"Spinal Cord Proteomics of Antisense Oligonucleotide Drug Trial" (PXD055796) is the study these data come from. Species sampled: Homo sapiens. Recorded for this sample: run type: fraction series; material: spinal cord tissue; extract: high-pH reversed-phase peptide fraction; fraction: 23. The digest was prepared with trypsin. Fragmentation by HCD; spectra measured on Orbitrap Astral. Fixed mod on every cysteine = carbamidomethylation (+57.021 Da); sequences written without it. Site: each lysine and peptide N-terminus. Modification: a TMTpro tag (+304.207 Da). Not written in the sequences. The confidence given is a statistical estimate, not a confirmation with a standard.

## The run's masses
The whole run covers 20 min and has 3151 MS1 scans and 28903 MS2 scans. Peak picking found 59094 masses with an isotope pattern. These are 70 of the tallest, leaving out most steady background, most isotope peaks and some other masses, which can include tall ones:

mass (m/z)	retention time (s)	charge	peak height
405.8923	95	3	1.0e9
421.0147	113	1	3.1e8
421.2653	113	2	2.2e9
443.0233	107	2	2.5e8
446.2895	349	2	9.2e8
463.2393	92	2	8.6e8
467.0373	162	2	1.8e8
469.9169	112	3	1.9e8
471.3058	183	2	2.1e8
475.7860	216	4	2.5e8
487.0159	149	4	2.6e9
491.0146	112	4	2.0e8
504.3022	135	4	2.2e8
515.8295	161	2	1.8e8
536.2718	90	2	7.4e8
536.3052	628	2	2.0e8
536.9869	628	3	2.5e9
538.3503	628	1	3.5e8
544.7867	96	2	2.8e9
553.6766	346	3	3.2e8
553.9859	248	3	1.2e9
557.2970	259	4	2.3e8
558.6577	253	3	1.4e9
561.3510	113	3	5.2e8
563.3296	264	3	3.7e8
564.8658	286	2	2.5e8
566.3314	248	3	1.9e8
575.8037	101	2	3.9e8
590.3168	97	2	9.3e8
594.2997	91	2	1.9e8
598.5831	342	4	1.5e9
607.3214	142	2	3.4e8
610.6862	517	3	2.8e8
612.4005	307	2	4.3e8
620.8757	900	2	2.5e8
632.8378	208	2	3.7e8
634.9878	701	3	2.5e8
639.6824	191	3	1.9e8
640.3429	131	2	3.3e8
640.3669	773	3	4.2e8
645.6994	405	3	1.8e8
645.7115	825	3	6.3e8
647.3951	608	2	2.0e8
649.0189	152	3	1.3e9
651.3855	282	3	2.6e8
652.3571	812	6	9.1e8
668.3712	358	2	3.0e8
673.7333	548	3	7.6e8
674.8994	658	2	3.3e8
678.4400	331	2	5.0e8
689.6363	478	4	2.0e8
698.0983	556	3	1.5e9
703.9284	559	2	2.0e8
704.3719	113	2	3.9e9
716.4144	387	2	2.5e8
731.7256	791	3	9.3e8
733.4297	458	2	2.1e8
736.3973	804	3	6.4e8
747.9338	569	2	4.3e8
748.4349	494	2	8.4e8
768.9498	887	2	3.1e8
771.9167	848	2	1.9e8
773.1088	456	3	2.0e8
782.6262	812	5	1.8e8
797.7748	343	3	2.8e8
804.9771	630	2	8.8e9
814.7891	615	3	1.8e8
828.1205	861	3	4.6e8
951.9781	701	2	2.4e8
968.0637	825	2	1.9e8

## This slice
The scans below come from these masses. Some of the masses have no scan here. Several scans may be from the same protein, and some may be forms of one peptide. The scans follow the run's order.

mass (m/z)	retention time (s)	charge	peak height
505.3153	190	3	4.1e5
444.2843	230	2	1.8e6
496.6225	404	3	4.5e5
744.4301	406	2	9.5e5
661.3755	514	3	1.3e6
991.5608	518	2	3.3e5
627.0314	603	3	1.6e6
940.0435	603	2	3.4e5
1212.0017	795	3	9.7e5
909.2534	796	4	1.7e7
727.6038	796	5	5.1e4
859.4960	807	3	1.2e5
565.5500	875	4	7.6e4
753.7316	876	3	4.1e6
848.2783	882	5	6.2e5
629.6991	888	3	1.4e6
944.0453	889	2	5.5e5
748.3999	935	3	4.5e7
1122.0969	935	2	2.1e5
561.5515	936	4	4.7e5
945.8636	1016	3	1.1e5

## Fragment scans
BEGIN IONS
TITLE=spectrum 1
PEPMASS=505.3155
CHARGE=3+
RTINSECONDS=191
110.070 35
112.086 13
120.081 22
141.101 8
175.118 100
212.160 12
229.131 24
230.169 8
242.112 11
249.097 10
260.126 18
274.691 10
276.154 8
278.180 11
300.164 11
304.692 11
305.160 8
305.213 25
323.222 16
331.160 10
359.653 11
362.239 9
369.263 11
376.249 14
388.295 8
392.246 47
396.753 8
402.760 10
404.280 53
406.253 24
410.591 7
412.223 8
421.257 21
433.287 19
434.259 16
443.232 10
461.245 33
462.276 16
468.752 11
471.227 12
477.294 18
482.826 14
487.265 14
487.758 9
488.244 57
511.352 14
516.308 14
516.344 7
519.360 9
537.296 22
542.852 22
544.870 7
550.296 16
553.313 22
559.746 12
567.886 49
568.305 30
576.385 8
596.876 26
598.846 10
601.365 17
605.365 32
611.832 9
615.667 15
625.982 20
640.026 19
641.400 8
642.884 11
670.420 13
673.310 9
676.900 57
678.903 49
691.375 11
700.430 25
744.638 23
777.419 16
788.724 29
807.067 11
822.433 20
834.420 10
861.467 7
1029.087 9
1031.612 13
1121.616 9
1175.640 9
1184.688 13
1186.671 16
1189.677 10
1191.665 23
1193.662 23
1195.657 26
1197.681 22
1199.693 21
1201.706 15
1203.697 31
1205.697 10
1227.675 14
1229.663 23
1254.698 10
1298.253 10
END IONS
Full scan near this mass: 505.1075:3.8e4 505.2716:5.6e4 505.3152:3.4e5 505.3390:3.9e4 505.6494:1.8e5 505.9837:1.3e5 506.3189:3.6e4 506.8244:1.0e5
Putative IDs:
1) KQVEVFR - 90%
Protein: Proteasome activator complex subunit 2 (PSME2, Q9UL46)
Annotated peaks: 175.118 y1+, 421.257 y3+, 550.296 y4+, 777.419 y6+, 369.263 b1++, 433.287 b2++, 482.826 b3++, 596.876 b5++, 670.420 b6++, 305.160 y2-NH3+, 112.086 immonium R-NH3, 120.081 immonium F, 305.213 cleaved tag

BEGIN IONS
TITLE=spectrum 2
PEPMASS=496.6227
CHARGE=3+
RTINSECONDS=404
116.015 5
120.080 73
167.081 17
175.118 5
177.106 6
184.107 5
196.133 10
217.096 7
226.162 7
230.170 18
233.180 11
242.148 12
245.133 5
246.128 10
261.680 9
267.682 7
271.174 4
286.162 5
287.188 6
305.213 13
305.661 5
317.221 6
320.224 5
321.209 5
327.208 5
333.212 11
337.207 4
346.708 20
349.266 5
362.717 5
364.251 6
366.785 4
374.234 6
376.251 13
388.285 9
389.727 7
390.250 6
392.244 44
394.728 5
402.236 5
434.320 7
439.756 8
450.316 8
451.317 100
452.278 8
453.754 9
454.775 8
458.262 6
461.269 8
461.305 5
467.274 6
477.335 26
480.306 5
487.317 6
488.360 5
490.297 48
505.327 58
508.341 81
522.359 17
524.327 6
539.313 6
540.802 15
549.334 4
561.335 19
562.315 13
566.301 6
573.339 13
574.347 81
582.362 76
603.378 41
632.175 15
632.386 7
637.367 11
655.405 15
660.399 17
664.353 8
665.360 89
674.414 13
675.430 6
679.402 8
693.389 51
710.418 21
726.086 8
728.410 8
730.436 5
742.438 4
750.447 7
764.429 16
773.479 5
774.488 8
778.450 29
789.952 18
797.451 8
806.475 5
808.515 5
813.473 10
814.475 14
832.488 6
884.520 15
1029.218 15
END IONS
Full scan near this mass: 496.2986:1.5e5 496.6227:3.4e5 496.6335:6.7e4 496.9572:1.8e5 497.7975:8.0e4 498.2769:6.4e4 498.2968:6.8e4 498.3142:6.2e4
Putative IDs:
1) SLCIQMK - 95%
Protein: Unconventional myosin-XVIIIa (MYO18A, Q92614)
Annotated peaks: 451.317 y1+, 226.162 y1++, 582.362 y2+, 710.418 y3+, 392.244 b1+, 505.327 b2+, 665.360 b3+, 778.450 b4+, 693.389 y3-NH3+, 806.475 y4-NH3+, 487.317 b2-H2O+, 364.251 a1+, 477.335 a2+, 637.367 a3+, 750.447 a4+, 305.213 cleaved tag

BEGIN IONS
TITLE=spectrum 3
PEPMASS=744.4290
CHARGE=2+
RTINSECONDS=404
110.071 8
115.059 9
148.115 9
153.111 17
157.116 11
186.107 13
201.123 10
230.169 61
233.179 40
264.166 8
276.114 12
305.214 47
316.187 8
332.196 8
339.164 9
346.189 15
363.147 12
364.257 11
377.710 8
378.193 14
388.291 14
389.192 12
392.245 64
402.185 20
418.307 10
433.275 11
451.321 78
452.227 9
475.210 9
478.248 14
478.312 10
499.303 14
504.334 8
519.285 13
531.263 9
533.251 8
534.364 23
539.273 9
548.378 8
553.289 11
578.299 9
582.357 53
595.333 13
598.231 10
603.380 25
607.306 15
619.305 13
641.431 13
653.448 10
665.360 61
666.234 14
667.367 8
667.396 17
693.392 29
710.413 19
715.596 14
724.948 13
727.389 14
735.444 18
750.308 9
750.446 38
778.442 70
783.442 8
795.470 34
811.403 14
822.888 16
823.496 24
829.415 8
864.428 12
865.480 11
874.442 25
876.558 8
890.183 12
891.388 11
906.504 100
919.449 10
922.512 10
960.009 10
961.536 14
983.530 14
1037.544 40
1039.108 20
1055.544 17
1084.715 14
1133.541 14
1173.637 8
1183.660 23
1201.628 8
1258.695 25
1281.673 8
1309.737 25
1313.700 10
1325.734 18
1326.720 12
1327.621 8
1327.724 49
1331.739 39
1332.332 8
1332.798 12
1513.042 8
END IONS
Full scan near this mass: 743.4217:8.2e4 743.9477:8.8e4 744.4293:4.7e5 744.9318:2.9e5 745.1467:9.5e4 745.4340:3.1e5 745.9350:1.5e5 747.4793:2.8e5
Same neutral mass as scan 2, at another charge and at about the same time. Recurring here: scan 2's b1+, b3+, b4+, y1+, y2+ and y3+.
Putative IDs:
1) SLCIQMK - 99%
Protein: Unconventional myosin-XVIIIa (MYO18A, Q92614)
Annotated peaks: 451.321 y1+, 582.357 y2+, 710.413 y3+, 823.496 y4+, 983.530 y5+, 392.245 b1+, 665.360 b3+, 778.442 b4+, 906.504 b5+, 1037.544 b6+, 693.392 y3-NH3+, 364.257 a1+, 750.446 a4+, 305.214 cleaved tag

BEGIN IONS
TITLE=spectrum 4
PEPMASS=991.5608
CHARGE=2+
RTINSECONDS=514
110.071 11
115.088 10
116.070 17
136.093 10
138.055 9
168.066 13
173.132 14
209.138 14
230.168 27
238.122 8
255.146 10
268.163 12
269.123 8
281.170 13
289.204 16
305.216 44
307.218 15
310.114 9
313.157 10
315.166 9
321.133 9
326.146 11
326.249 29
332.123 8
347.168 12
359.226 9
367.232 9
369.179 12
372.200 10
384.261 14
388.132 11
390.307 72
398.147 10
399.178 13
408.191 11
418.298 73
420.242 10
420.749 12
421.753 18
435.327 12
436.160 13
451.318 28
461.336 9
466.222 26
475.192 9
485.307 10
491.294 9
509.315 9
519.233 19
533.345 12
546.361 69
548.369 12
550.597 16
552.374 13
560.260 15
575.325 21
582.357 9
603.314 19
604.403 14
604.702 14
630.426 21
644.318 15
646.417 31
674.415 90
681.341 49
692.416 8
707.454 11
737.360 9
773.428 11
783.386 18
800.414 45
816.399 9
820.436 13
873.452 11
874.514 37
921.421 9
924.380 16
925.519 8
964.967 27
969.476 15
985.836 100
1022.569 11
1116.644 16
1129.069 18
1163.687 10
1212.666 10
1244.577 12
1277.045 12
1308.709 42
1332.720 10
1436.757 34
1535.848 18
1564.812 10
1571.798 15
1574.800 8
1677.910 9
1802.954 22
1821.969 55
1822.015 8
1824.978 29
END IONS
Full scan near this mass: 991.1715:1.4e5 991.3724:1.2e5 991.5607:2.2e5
Putative IDs:
1) LQQPAVLQPLASCPR - 90%
Protein: Geranylgeranyl transferase type-2 subunit alpha (RABGGTA, Q92696)
Annotated peaks: 519.233 y4+, 800.414 y7+, 1308.709 y12+, 1436.757 y13+, 1564.812 y14+, 418.298 b1+, 546.361 b2+, 674.415 b3+, 255.146 y2-NH3+, 783.386 y7-NH3+, 390.307 a1+, 646.417 a3+, 268.163 PAV internal, 305.216 cleaved tag

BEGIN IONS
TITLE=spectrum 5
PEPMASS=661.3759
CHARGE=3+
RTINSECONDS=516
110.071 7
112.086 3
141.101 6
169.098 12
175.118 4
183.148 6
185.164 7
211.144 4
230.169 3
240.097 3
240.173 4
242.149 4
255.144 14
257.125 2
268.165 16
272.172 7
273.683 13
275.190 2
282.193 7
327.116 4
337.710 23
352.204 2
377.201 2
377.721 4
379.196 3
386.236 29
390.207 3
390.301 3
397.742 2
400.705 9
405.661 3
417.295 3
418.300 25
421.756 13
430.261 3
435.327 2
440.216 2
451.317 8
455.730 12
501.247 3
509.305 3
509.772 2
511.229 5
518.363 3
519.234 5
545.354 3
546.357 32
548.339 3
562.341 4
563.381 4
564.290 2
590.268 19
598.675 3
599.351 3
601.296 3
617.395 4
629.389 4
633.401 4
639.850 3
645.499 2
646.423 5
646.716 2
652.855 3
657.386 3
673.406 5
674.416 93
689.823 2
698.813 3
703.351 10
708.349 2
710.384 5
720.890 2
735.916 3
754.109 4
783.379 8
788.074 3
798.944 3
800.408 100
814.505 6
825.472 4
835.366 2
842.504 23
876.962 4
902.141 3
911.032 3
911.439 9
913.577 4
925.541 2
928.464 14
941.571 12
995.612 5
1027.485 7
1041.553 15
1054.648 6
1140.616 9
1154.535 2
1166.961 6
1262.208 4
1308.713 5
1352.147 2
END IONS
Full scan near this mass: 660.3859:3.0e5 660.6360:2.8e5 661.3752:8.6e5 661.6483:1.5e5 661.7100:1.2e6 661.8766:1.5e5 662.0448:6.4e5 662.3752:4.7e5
The same neutral mass as scan 4, in a different charge state and at about the same time. Recurring here: scan 4's b1+, b2+, b3+, y4+, y7+ and y12+.
Putative IDs:
1) LQQPAVLQPLASCPR - 99%
Protein: Geranylgeranyl transferase type-2 subunit alpha (RABGGTA, Q92696)
Annotated peaks: 175.118 y1+, 272.172 y2+, 519.234 y4+, 590.268 y5+, 703.351 y6+, 800.408 y7+, 400.705 y7++, 928.464 y8+, 1041.553 y9+, 1140.616 y10+, 1308.713 y12+, 418.300 b1+, 546.357 b2+, 674.416 b3+, 842.504 b5+, 941.571 b6+, 1054.648 b7+, 255.144 y2-NH3+, 783.379 y7-NH3+, 911.439 y8-NH3+, 455.730 y8-H2O++, 710.384 y13-NH3++, 657.386 b3-NH3+, 825.472 b5-NH3+, 390.301 a1+, 518.363 a2+, 646.423 a3+, 814.505 a5+, 913.577 a6+, 141.101 PA-CO internal, 169.098 PA internal, 183.148 PL-CO internal, 211.144 PL internal, 242.149 LQ internal, 257.125 QQ internal, 268.165 PAV internal, 509.305 PAVLQ internal, 112.086 immonium R-NH3

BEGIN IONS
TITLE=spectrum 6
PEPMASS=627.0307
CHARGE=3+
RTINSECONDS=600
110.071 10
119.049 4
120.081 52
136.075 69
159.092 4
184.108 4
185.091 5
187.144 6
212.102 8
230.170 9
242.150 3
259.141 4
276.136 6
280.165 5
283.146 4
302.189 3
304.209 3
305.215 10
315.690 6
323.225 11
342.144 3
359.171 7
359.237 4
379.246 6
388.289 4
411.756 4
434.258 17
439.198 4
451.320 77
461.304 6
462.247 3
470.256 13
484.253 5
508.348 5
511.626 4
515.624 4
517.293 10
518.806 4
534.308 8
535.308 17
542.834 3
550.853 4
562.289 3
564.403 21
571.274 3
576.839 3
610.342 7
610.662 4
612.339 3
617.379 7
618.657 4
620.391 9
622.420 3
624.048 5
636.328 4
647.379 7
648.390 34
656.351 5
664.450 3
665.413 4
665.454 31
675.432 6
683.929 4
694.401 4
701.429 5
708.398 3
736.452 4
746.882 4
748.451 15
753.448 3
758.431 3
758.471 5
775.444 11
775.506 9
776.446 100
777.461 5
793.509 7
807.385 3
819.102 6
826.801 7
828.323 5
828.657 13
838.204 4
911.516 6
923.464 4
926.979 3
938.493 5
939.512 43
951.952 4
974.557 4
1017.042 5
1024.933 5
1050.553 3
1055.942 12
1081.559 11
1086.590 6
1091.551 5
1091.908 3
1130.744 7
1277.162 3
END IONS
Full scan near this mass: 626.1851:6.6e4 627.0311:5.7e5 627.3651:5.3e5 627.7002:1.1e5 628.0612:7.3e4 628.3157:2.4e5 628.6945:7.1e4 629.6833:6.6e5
Putative IDs:
1) ETLQYFQTLK - 99%
Protein: Geranylgeranyl transferase type-2 subunit alpha (RABGGTA, Q92696)
Annotated peaks: 451.320 y1+, 564.403 y2+, 665.454 y3+, 793.509 y4+, 434.258 b1+, 535.308 b2+, 648.390 b3+, 776.446 b4+, 939.512 b5+, 1086.590 b6+, 775.506 y4-H2O+, 517.293 b2-H2O+, 758.431 b4-H2O+, 620.391 a3+, 748.451 a4+, 911.516 a5+, 242.150 LQ internal, 276.136 FQ internal, 439.198 QYF internal, 120.081 immonium F, 136.075 immonium Y, 305.215 cleaved tag

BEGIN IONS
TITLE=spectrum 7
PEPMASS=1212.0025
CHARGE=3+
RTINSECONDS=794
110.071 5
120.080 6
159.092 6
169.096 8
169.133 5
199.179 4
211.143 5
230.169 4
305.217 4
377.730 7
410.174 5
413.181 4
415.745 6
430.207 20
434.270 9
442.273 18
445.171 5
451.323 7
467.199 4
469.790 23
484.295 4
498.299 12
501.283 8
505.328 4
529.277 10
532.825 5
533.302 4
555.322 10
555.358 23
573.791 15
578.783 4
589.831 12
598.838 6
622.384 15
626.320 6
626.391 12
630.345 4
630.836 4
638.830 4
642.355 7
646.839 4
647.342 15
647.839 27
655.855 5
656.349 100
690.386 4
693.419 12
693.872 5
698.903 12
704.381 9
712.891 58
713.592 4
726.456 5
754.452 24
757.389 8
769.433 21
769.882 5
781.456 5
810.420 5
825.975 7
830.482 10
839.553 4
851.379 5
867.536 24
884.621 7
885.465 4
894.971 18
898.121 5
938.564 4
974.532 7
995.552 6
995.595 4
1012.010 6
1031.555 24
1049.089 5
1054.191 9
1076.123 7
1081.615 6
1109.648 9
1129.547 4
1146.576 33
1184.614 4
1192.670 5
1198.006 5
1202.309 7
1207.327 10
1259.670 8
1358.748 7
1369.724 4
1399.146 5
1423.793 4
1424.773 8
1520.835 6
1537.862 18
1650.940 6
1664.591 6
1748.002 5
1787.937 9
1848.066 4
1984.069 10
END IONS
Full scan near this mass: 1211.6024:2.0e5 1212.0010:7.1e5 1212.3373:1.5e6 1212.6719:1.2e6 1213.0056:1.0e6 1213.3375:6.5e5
Putative IDs:
1) HIAQLAGNSDLILPVPAFNVIN(deam)GGSHAGNK - 99%
Protein: Gamma-enolase (ENO2, P09104)
Annotated peaks: 451.323 y1+, 622.384 y3+, 693.419 y4+, 830.482 y5+, 415.745 y5++, 974.532 y7+, 1031.555 y8+, 1146.576 y9+, 573.791 y9++, 1259.670 y10+, 630.345 y10++, 1358.748 y11+, 810.420 y13++, 1787.937 y15+, 1984.069 y17+, 1049.089 y18++, 442.273 b1+, 555.358 b2+, 626.391 b3+, 754.452 b4+, 377.730 b4++, 867.536 b5+, 434.270 b5++, 938.564 b6+, 469.790 b6++, 995.595 b7+, 498.299 b7++, 1109.648 b8+, 555.322 b8++, 598.838 b9++, 656.349 b10++, 1424.773 b11+, 712.891 b11++, 1537.862 b12+, 769.433 b12++, 1650.940 b13+, 825.975 b13++, 1748.002 b14+, 1081.615 b18++, 1129.547 y9-NH3+, 885.465 y15-H2O++, 589.831 b9-H2O++, 647.342 b10-H2O++, 647.839 b10-NH3++, 704.381 b11-NH3++, 1520.835 b12-NH3+, 726.456 a4+, 169.096 PA internal, 211.143 LP internal, 430.207 PAFN internal, 529.277 PAFNV internal, 642.355 PAFNVI internal, 110.071 immonium H, 120.080 immonium F, 305.217 cleaved tag

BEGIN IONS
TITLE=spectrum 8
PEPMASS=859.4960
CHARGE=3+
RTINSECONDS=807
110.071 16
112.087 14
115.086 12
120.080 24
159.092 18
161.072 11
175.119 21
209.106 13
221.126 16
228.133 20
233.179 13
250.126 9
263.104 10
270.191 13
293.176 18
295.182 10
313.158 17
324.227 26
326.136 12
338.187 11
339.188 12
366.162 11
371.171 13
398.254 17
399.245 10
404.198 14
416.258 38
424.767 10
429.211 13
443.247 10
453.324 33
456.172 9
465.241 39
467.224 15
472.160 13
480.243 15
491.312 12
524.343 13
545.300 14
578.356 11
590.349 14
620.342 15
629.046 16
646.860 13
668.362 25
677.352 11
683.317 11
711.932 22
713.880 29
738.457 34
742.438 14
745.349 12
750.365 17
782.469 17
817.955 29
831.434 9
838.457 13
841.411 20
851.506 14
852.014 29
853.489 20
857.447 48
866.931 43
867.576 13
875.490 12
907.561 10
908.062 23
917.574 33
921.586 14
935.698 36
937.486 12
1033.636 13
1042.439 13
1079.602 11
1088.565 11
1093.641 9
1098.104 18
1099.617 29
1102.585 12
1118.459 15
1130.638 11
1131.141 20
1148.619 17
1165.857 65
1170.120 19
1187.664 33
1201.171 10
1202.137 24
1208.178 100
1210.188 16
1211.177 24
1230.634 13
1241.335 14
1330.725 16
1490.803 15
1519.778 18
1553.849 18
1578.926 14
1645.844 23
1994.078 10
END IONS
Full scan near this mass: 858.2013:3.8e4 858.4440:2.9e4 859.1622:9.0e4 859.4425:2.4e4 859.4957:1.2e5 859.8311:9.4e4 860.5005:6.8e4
Putative IDs:
1) LFTTVRPLIEVQLSEEQIR via the M+1 peak - 30%
2) something unlisted - 70%
Protein: Unconventional myosin-XVIIIa (MYO18A, Q92614), if the peptide is right
Annotated peaks: 175.119 y1+, 416.258 y3+, 545.300 y4+, 1230.634 y10+, 1553.849 y13+, 1079.602 y18++, 851.506 b12++, 908.062 b13++, 1201.171 b18++, 270.191 y2-H2O+, 857.447 y7-NH3+, 1994.078 y17-NH3+, 853.489 p-NH3+++, 112.087 immonium R-NH3, 120.080 immonium F, 852.014 b12++ isotope

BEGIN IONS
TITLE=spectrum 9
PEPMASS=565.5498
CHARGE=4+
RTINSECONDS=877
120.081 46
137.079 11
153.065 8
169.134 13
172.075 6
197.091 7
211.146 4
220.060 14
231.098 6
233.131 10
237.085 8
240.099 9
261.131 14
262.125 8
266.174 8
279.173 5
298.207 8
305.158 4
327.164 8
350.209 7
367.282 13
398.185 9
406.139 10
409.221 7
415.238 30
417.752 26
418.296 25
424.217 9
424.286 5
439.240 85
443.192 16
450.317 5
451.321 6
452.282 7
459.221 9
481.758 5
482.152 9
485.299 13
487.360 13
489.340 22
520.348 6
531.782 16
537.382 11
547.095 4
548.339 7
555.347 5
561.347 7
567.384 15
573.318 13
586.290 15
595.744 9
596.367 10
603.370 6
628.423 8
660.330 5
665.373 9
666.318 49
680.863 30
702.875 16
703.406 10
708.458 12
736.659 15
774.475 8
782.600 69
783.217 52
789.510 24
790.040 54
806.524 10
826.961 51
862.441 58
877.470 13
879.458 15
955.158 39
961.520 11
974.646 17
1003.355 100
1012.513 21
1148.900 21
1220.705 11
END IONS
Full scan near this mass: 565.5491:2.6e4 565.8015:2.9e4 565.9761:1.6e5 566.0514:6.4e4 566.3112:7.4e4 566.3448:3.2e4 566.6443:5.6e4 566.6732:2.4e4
Putative IDs:
1) LAMQEFM(ox)ILPVGAESFR - 90%
Protein: Gamma-enolase (ENO2, P09104)
Annotated peaks: 409.221 y3+, 305.158 y5++, 666.318 y6+, 862.441 y8+, 418.296 b1+, 489.340 b2+, 877.470 b5+, 120.081 immonium F

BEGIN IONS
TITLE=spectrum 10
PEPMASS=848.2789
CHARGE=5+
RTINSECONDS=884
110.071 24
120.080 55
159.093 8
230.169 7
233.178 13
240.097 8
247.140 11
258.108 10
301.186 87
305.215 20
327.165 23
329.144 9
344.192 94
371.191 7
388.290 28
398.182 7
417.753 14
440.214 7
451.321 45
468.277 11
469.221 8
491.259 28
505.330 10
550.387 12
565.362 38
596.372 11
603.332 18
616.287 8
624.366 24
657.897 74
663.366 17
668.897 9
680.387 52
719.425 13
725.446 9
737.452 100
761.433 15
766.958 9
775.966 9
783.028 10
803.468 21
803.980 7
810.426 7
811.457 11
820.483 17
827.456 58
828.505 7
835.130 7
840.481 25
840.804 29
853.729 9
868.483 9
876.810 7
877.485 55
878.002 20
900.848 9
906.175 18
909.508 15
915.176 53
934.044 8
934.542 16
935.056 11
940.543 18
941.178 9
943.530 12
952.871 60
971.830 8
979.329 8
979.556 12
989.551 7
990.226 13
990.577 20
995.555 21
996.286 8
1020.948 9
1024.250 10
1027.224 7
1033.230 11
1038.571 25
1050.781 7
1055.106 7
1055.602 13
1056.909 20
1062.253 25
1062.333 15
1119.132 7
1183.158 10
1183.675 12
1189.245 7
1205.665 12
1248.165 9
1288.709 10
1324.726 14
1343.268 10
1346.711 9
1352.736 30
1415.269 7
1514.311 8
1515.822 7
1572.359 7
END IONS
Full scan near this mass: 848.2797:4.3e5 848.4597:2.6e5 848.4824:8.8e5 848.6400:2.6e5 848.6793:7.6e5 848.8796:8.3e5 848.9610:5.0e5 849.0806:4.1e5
Putative IDs:
1) SIVDYKPNLDLLEQQHQLIQEALIFDNK - 99%
Protein: Alpha-actinin-4 (ACTN4, O43707)
Annotated peaks: 451.321 y1+, 565.362 y2+, 680.387 y3+, 827.456 y4+, 940.543 y5+, 505.330 b2+, 719.425 b4+, 657.897 b6++, 934.044 b11++, 990.577 b12++, 1055.106 b13++, 1119.132 b14++, 1183.158 b15++, 915.176 b18+++, 952.871 b19+++, 995.555 b20+++, 1038.571 b21+++, 1062.253 b22+++, 663.366 y3-NH3+, 810.426 y4-NH3+, 329.144 QEA internal, 371.191 LEQ internal, 440.214 PNLD internal, 110.071 immonium H, 120.080 immonium F, 305.215 cleaved tag, 934.542 b11++ isotope, 1055.602 b13++ isotope

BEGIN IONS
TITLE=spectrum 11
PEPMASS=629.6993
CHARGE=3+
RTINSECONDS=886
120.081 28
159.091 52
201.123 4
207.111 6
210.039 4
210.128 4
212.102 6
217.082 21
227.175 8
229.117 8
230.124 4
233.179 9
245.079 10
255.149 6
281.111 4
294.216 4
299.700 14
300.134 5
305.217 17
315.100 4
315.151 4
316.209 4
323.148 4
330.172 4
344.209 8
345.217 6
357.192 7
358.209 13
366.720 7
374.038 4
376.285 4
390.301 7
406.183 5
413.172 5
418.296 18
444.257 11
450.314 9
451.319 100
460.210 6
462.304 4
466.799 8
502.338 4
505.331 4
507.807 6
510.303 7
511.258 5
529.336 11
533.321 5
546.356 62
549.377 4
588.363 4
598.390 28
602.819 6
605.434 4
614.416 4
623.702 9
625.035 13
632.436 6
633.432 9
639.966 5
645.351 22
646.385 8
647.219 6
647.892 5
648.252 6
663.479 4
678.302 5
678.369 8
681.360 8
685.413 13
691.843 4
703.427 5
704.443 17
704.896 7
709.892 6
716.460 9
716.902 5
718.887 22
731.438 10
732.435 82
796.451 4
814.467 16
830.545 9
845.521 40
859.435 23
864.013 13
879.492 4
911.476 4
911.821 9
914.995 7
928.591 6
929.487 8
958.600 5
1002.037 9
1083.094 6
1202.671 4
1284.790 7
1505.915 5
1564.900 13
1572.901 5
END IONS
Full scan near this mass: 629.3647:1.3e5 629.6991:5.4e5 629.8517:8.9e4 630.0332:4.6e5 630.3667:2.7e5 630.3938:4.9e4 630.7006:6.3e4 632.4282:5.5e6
Putative IDs:
1) LQWLLDESFK - 99%
Protein: Endoplasmic reticulum aminopeptidase 1 (ERAP1, Q9NZ08)
Annotated peaks: 451.319 y1+, 598.390 y2+, 299.700 y2++, 685.413 y3+, 814.467 y4+, 929.487 y5+, 418.296 b1+, 546.356 b2+, 732.435 b3+, 845.521 b4+, 958.600 b5+, 1202.671 b7+, 796.451 y4-H2O+, 911.476 y5-H2O+, 529.336 b2-NH3+, 390.301 a1+, 704.443 a3+, 623.702 p-H2O+++, 201.123 LD-CO internal, 217.082 ES internal, 227.175 LL internal, 229.117 LD internal, 245.079 DE internal, 120.081 immonium F, 159.091 immonium W

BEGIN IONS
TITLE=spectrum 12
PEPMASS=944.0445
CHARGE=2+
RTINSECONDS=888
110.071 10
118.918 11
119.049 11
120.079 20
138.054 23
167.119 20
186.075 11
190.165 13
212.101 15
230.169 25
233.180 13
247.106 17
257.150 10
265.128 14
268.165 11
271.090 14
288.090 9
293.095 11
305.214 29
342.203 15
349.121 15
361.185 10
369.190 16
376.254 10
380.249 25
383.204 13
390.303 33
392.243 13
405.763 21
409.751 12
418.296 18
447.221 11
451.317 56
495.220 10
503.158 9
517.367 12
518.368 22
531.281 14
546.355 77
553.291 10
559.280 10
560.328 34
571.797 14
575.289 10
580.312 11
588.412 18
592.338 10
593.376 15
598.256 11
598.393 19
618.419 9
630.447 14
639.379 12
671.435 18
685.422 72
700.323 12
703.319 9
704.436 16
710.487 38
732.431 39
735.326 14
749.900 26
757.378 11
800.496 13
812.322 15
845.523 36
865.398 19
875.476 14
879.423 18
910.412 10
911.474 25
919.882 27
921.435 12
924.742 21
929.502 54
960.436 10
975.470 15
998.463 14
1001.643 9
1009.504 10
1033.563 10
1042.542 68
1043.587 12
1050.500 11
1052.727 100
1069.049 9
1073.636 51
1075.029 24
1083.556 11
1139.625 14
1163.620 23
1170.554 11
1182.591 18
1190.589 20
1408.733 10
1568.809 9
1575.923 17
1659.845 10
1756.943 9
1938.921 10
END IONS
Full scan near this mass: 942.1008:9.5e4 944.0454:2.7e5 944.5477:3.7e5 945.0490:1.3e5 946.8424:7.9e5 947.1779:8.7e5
Same neutral mass as scan 11, in a different charge state and at about the same time. The peaks in common include scan 11's b1+, b2+, b3+, b4+, y1+, y2+, y3+ and y5+.
Putative IDs:
1) LQWLLDESFK - 99%
Protein: Endoplasmic reticulum aminopeptidase 1 (ERAP1, Q9NZ08)
Annotated peaks: 451.317 y1+, 598.393 y2+, 685.422 y3+, 929.502 y5+, 418.296 b1+, 546.355 b2+, 732.431 b3+, 845.523 b4+, 1073.636 b6+, 911.474 y5-H2O+, 390.303 a1+, 518.368 a2+, 704.436 a3+, 342.203 LLD internal, 120.079 immonium F, 305.214 cleaved tag

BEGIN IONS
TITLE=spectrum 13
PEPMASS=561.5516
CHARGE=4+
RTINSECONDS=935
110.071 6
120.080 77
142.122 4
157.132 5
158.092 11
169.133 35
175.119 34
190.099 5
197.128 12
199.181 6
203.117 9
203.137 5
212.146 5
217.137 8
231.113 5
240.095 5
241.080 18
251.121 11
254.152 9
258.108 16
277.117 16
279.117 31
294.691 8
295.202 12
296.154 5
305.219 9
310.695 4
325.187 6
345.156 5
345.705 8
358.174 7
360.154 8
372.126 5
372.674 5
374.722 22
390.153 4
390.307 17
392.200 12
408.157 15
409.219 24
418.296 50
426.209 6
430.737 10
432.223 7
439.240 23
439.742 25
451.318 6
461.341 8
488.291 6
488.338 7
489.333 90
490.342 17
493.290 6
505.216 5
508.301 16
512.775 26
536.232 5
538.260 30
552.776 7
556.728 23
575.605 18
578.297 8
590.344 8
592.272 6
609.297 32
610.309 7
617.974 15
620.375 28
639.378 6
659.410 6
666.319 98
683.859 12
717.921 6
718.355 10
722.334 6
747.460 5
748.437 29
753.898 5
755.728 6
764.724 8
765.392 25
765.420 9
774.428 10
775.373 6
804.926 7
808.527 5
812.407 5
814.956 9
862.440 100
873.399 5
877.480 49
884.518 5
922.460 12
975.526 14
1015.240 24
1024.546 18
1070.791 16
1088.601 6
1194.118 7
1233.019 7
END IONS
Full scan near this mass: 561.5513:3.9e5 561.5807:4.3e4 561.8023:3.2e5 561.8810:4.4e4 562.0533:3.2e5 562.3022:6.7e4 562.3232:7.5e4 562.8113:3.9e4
Compared with scan 9, the neutral mass is about 15.99 Da lighter. The peaks in common include that scan's b1+, b2+, b5+, y3+, y6+ and y8+.
Putative IDs:
1) LAMQEFMILPVGAESFR - 99%
Protein: Gamma-enolase (ENO2, P09104)
Annotated peaks: 175.119 y1+, 409.219 y3+, 538.260 y4+, 609.297 y5+, 666.319 y6+, 765.392 y7+, 862.440 y8+, 975.526 y9+, 1088.601 y10+, 683.859 y12++, 812.407 y14++, 418.296 b1+, 489.333 b2+, 620.375 b3+, 748.437 b4+, 877.480 b5+, 1024.546 b6+, 158.092 y1-NH3+, 392.200 y3-NH3+, 592.272 y5-NH3+, 296.154 y5-H2O++, 390.307 a1+, 461.341 a2+, 169.133 PV-CO internal, 197.128 PV internal, 240.095 QE-H2O internal, 251.121 FM-CO internal, 254.152 PVG internal, 258.108 QE internal, 277.117 EF internal, 279.117 FM internal, 325.187 PVGA internal, 408.157 EFM internal, 120.080 immonium F

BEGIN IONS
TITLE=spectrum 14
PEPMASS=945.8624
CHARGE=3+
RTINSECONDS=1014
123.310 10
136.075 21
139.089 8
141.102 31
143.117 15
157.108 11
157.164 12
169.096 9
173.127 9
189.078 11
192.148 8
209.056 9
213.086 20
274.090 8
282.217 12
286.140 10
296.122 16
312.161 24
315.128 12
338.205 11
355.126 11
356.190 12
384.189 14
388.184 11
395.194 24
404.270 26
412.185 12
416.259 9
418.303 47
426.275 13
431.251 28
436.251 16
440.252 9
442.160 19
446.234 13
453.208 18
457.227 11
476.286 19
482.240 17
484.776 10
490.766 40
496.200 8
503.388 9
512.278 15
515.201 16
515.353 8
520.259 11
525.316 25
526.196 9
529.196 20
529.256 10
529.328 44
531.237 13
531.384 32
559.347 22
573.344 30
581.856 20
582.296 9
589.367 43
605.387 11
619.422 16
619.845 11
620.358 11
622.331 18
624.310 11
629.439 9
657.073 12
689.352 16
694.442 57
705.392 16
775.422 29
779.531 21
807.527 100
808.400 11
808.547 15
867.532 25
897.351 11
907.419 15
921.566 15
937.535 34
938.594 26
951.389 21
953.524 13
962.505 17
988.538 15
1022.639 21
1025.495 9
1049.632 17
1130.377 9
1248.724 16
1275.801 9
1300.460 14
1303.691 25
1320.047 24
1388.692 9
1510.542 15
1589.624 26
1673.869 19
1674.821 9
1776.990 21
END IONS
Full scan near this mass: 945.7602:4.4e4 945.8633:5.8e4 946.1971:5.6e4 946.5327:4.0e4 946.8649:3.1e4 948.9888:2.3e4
Putative IDs:
1) IIYLNQLLQEDSLNVADLTSLR - 99%
Protein: Proteasome activator complex subunit 2 (PSME2, Q9UL46)
Annotated peaks: 476.286 y4+, 589.367 y5+, 775.422 y7+, 988.538 y9+, 1303.691 y12+, 1673.869 y15+, 418.303 b1+, 531.384 b2+, 694.442 b3+, 807.527 b4+, 921.566 b5+, 1049.632 b6+, 1275.801 b8+, 157.108 y1-H2O+, 503.388 a2+, 779.531 a4+, 286.140 VAD internal, 136.075 immonium Y

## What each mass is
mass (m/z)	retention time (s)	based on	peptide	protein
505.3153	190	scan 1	KQVEVFR	PSME2
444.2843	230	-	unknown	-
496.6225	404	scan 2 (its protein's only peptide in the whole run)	SLCIQMK	MYO18A (rests on one peptide)
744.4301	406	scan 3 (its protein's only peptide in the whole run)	SLCIQMK	MYO18A (rests on one peptide)
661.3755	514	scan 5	LQQPAVLQPLASCPR	RABGGTA
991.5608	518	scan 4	LQQPAVLQPLASCPR	RABGGTA
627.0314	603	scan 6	ETLQYFQTLK	RABGGTA
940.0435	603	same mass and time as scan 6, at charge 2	ETLQYFQTLK	RABGGTA
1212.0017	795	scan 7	HIAQLAGNSDLILPVPAFNVIN(deam)GGSHAGNK	ENO2
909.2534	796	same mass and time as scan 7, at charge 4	HIAQLAGNSDLILPVPAFNVIN(deam)GGSHAGNK	ENO2
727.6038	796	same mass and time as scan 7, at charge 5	HIAQLAGNSDLILPVPAFNVIN(deam)GGSHAGNK	ENO2
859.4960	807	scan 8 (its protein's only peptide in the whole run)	LFTTVRPLIEVQLSEEQIR via the M+1 peak (only a guess)	MYO18A, if the peptide is right (rests on one peptide)
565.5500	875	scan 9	LAMQEFM(ox)ILPVGAESFR	ENO2
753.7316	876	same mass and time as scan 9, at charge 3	LAMQEFM(ox)ILPVGAESFR	ENO2
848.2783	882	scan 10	SIVDYKPNLDLLEQQHQLIQEALIFDNK	ACTN4
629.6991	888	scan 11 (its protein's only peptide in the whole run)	LQWLLDESFK	ERAP1 (rests on one peptide)
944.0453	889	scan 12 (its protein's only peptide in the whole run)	LQWLLDESFK	ERAP1 (rests on one peptide)
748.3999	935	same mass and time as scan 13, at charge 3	LAMQEFMILPVGAESFR	ENO2
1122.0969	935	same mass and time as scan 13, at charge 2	LAMQEFMILPVGAESFR	ENO2
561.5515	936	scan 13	LAMQEFMILPVGAESFR	ENO2
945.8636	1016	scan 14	IIYLNQLLQEDSLNVADLTSLR	PSME2

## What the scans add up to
- Scans 1 and 14: 2 peptides of Proteasome activator complex subunit 2 (PSME2, Q9UL46). These scans cover residues 15-21 and 40-61 of its 239 residues.
- Scans 4, 5 and 6: 2 peptides of Geranylgeranyl transferase type-2 subunit alpha (RABGGTA, Q92696). These scans cover residues 403-412 and 520-534 of its 567 residues.
- Scans 7, 9 and 13: 2 peptides of Gamma-enolase (ENO2, P09104). These scans cover residues 133-179 of its 434 residues.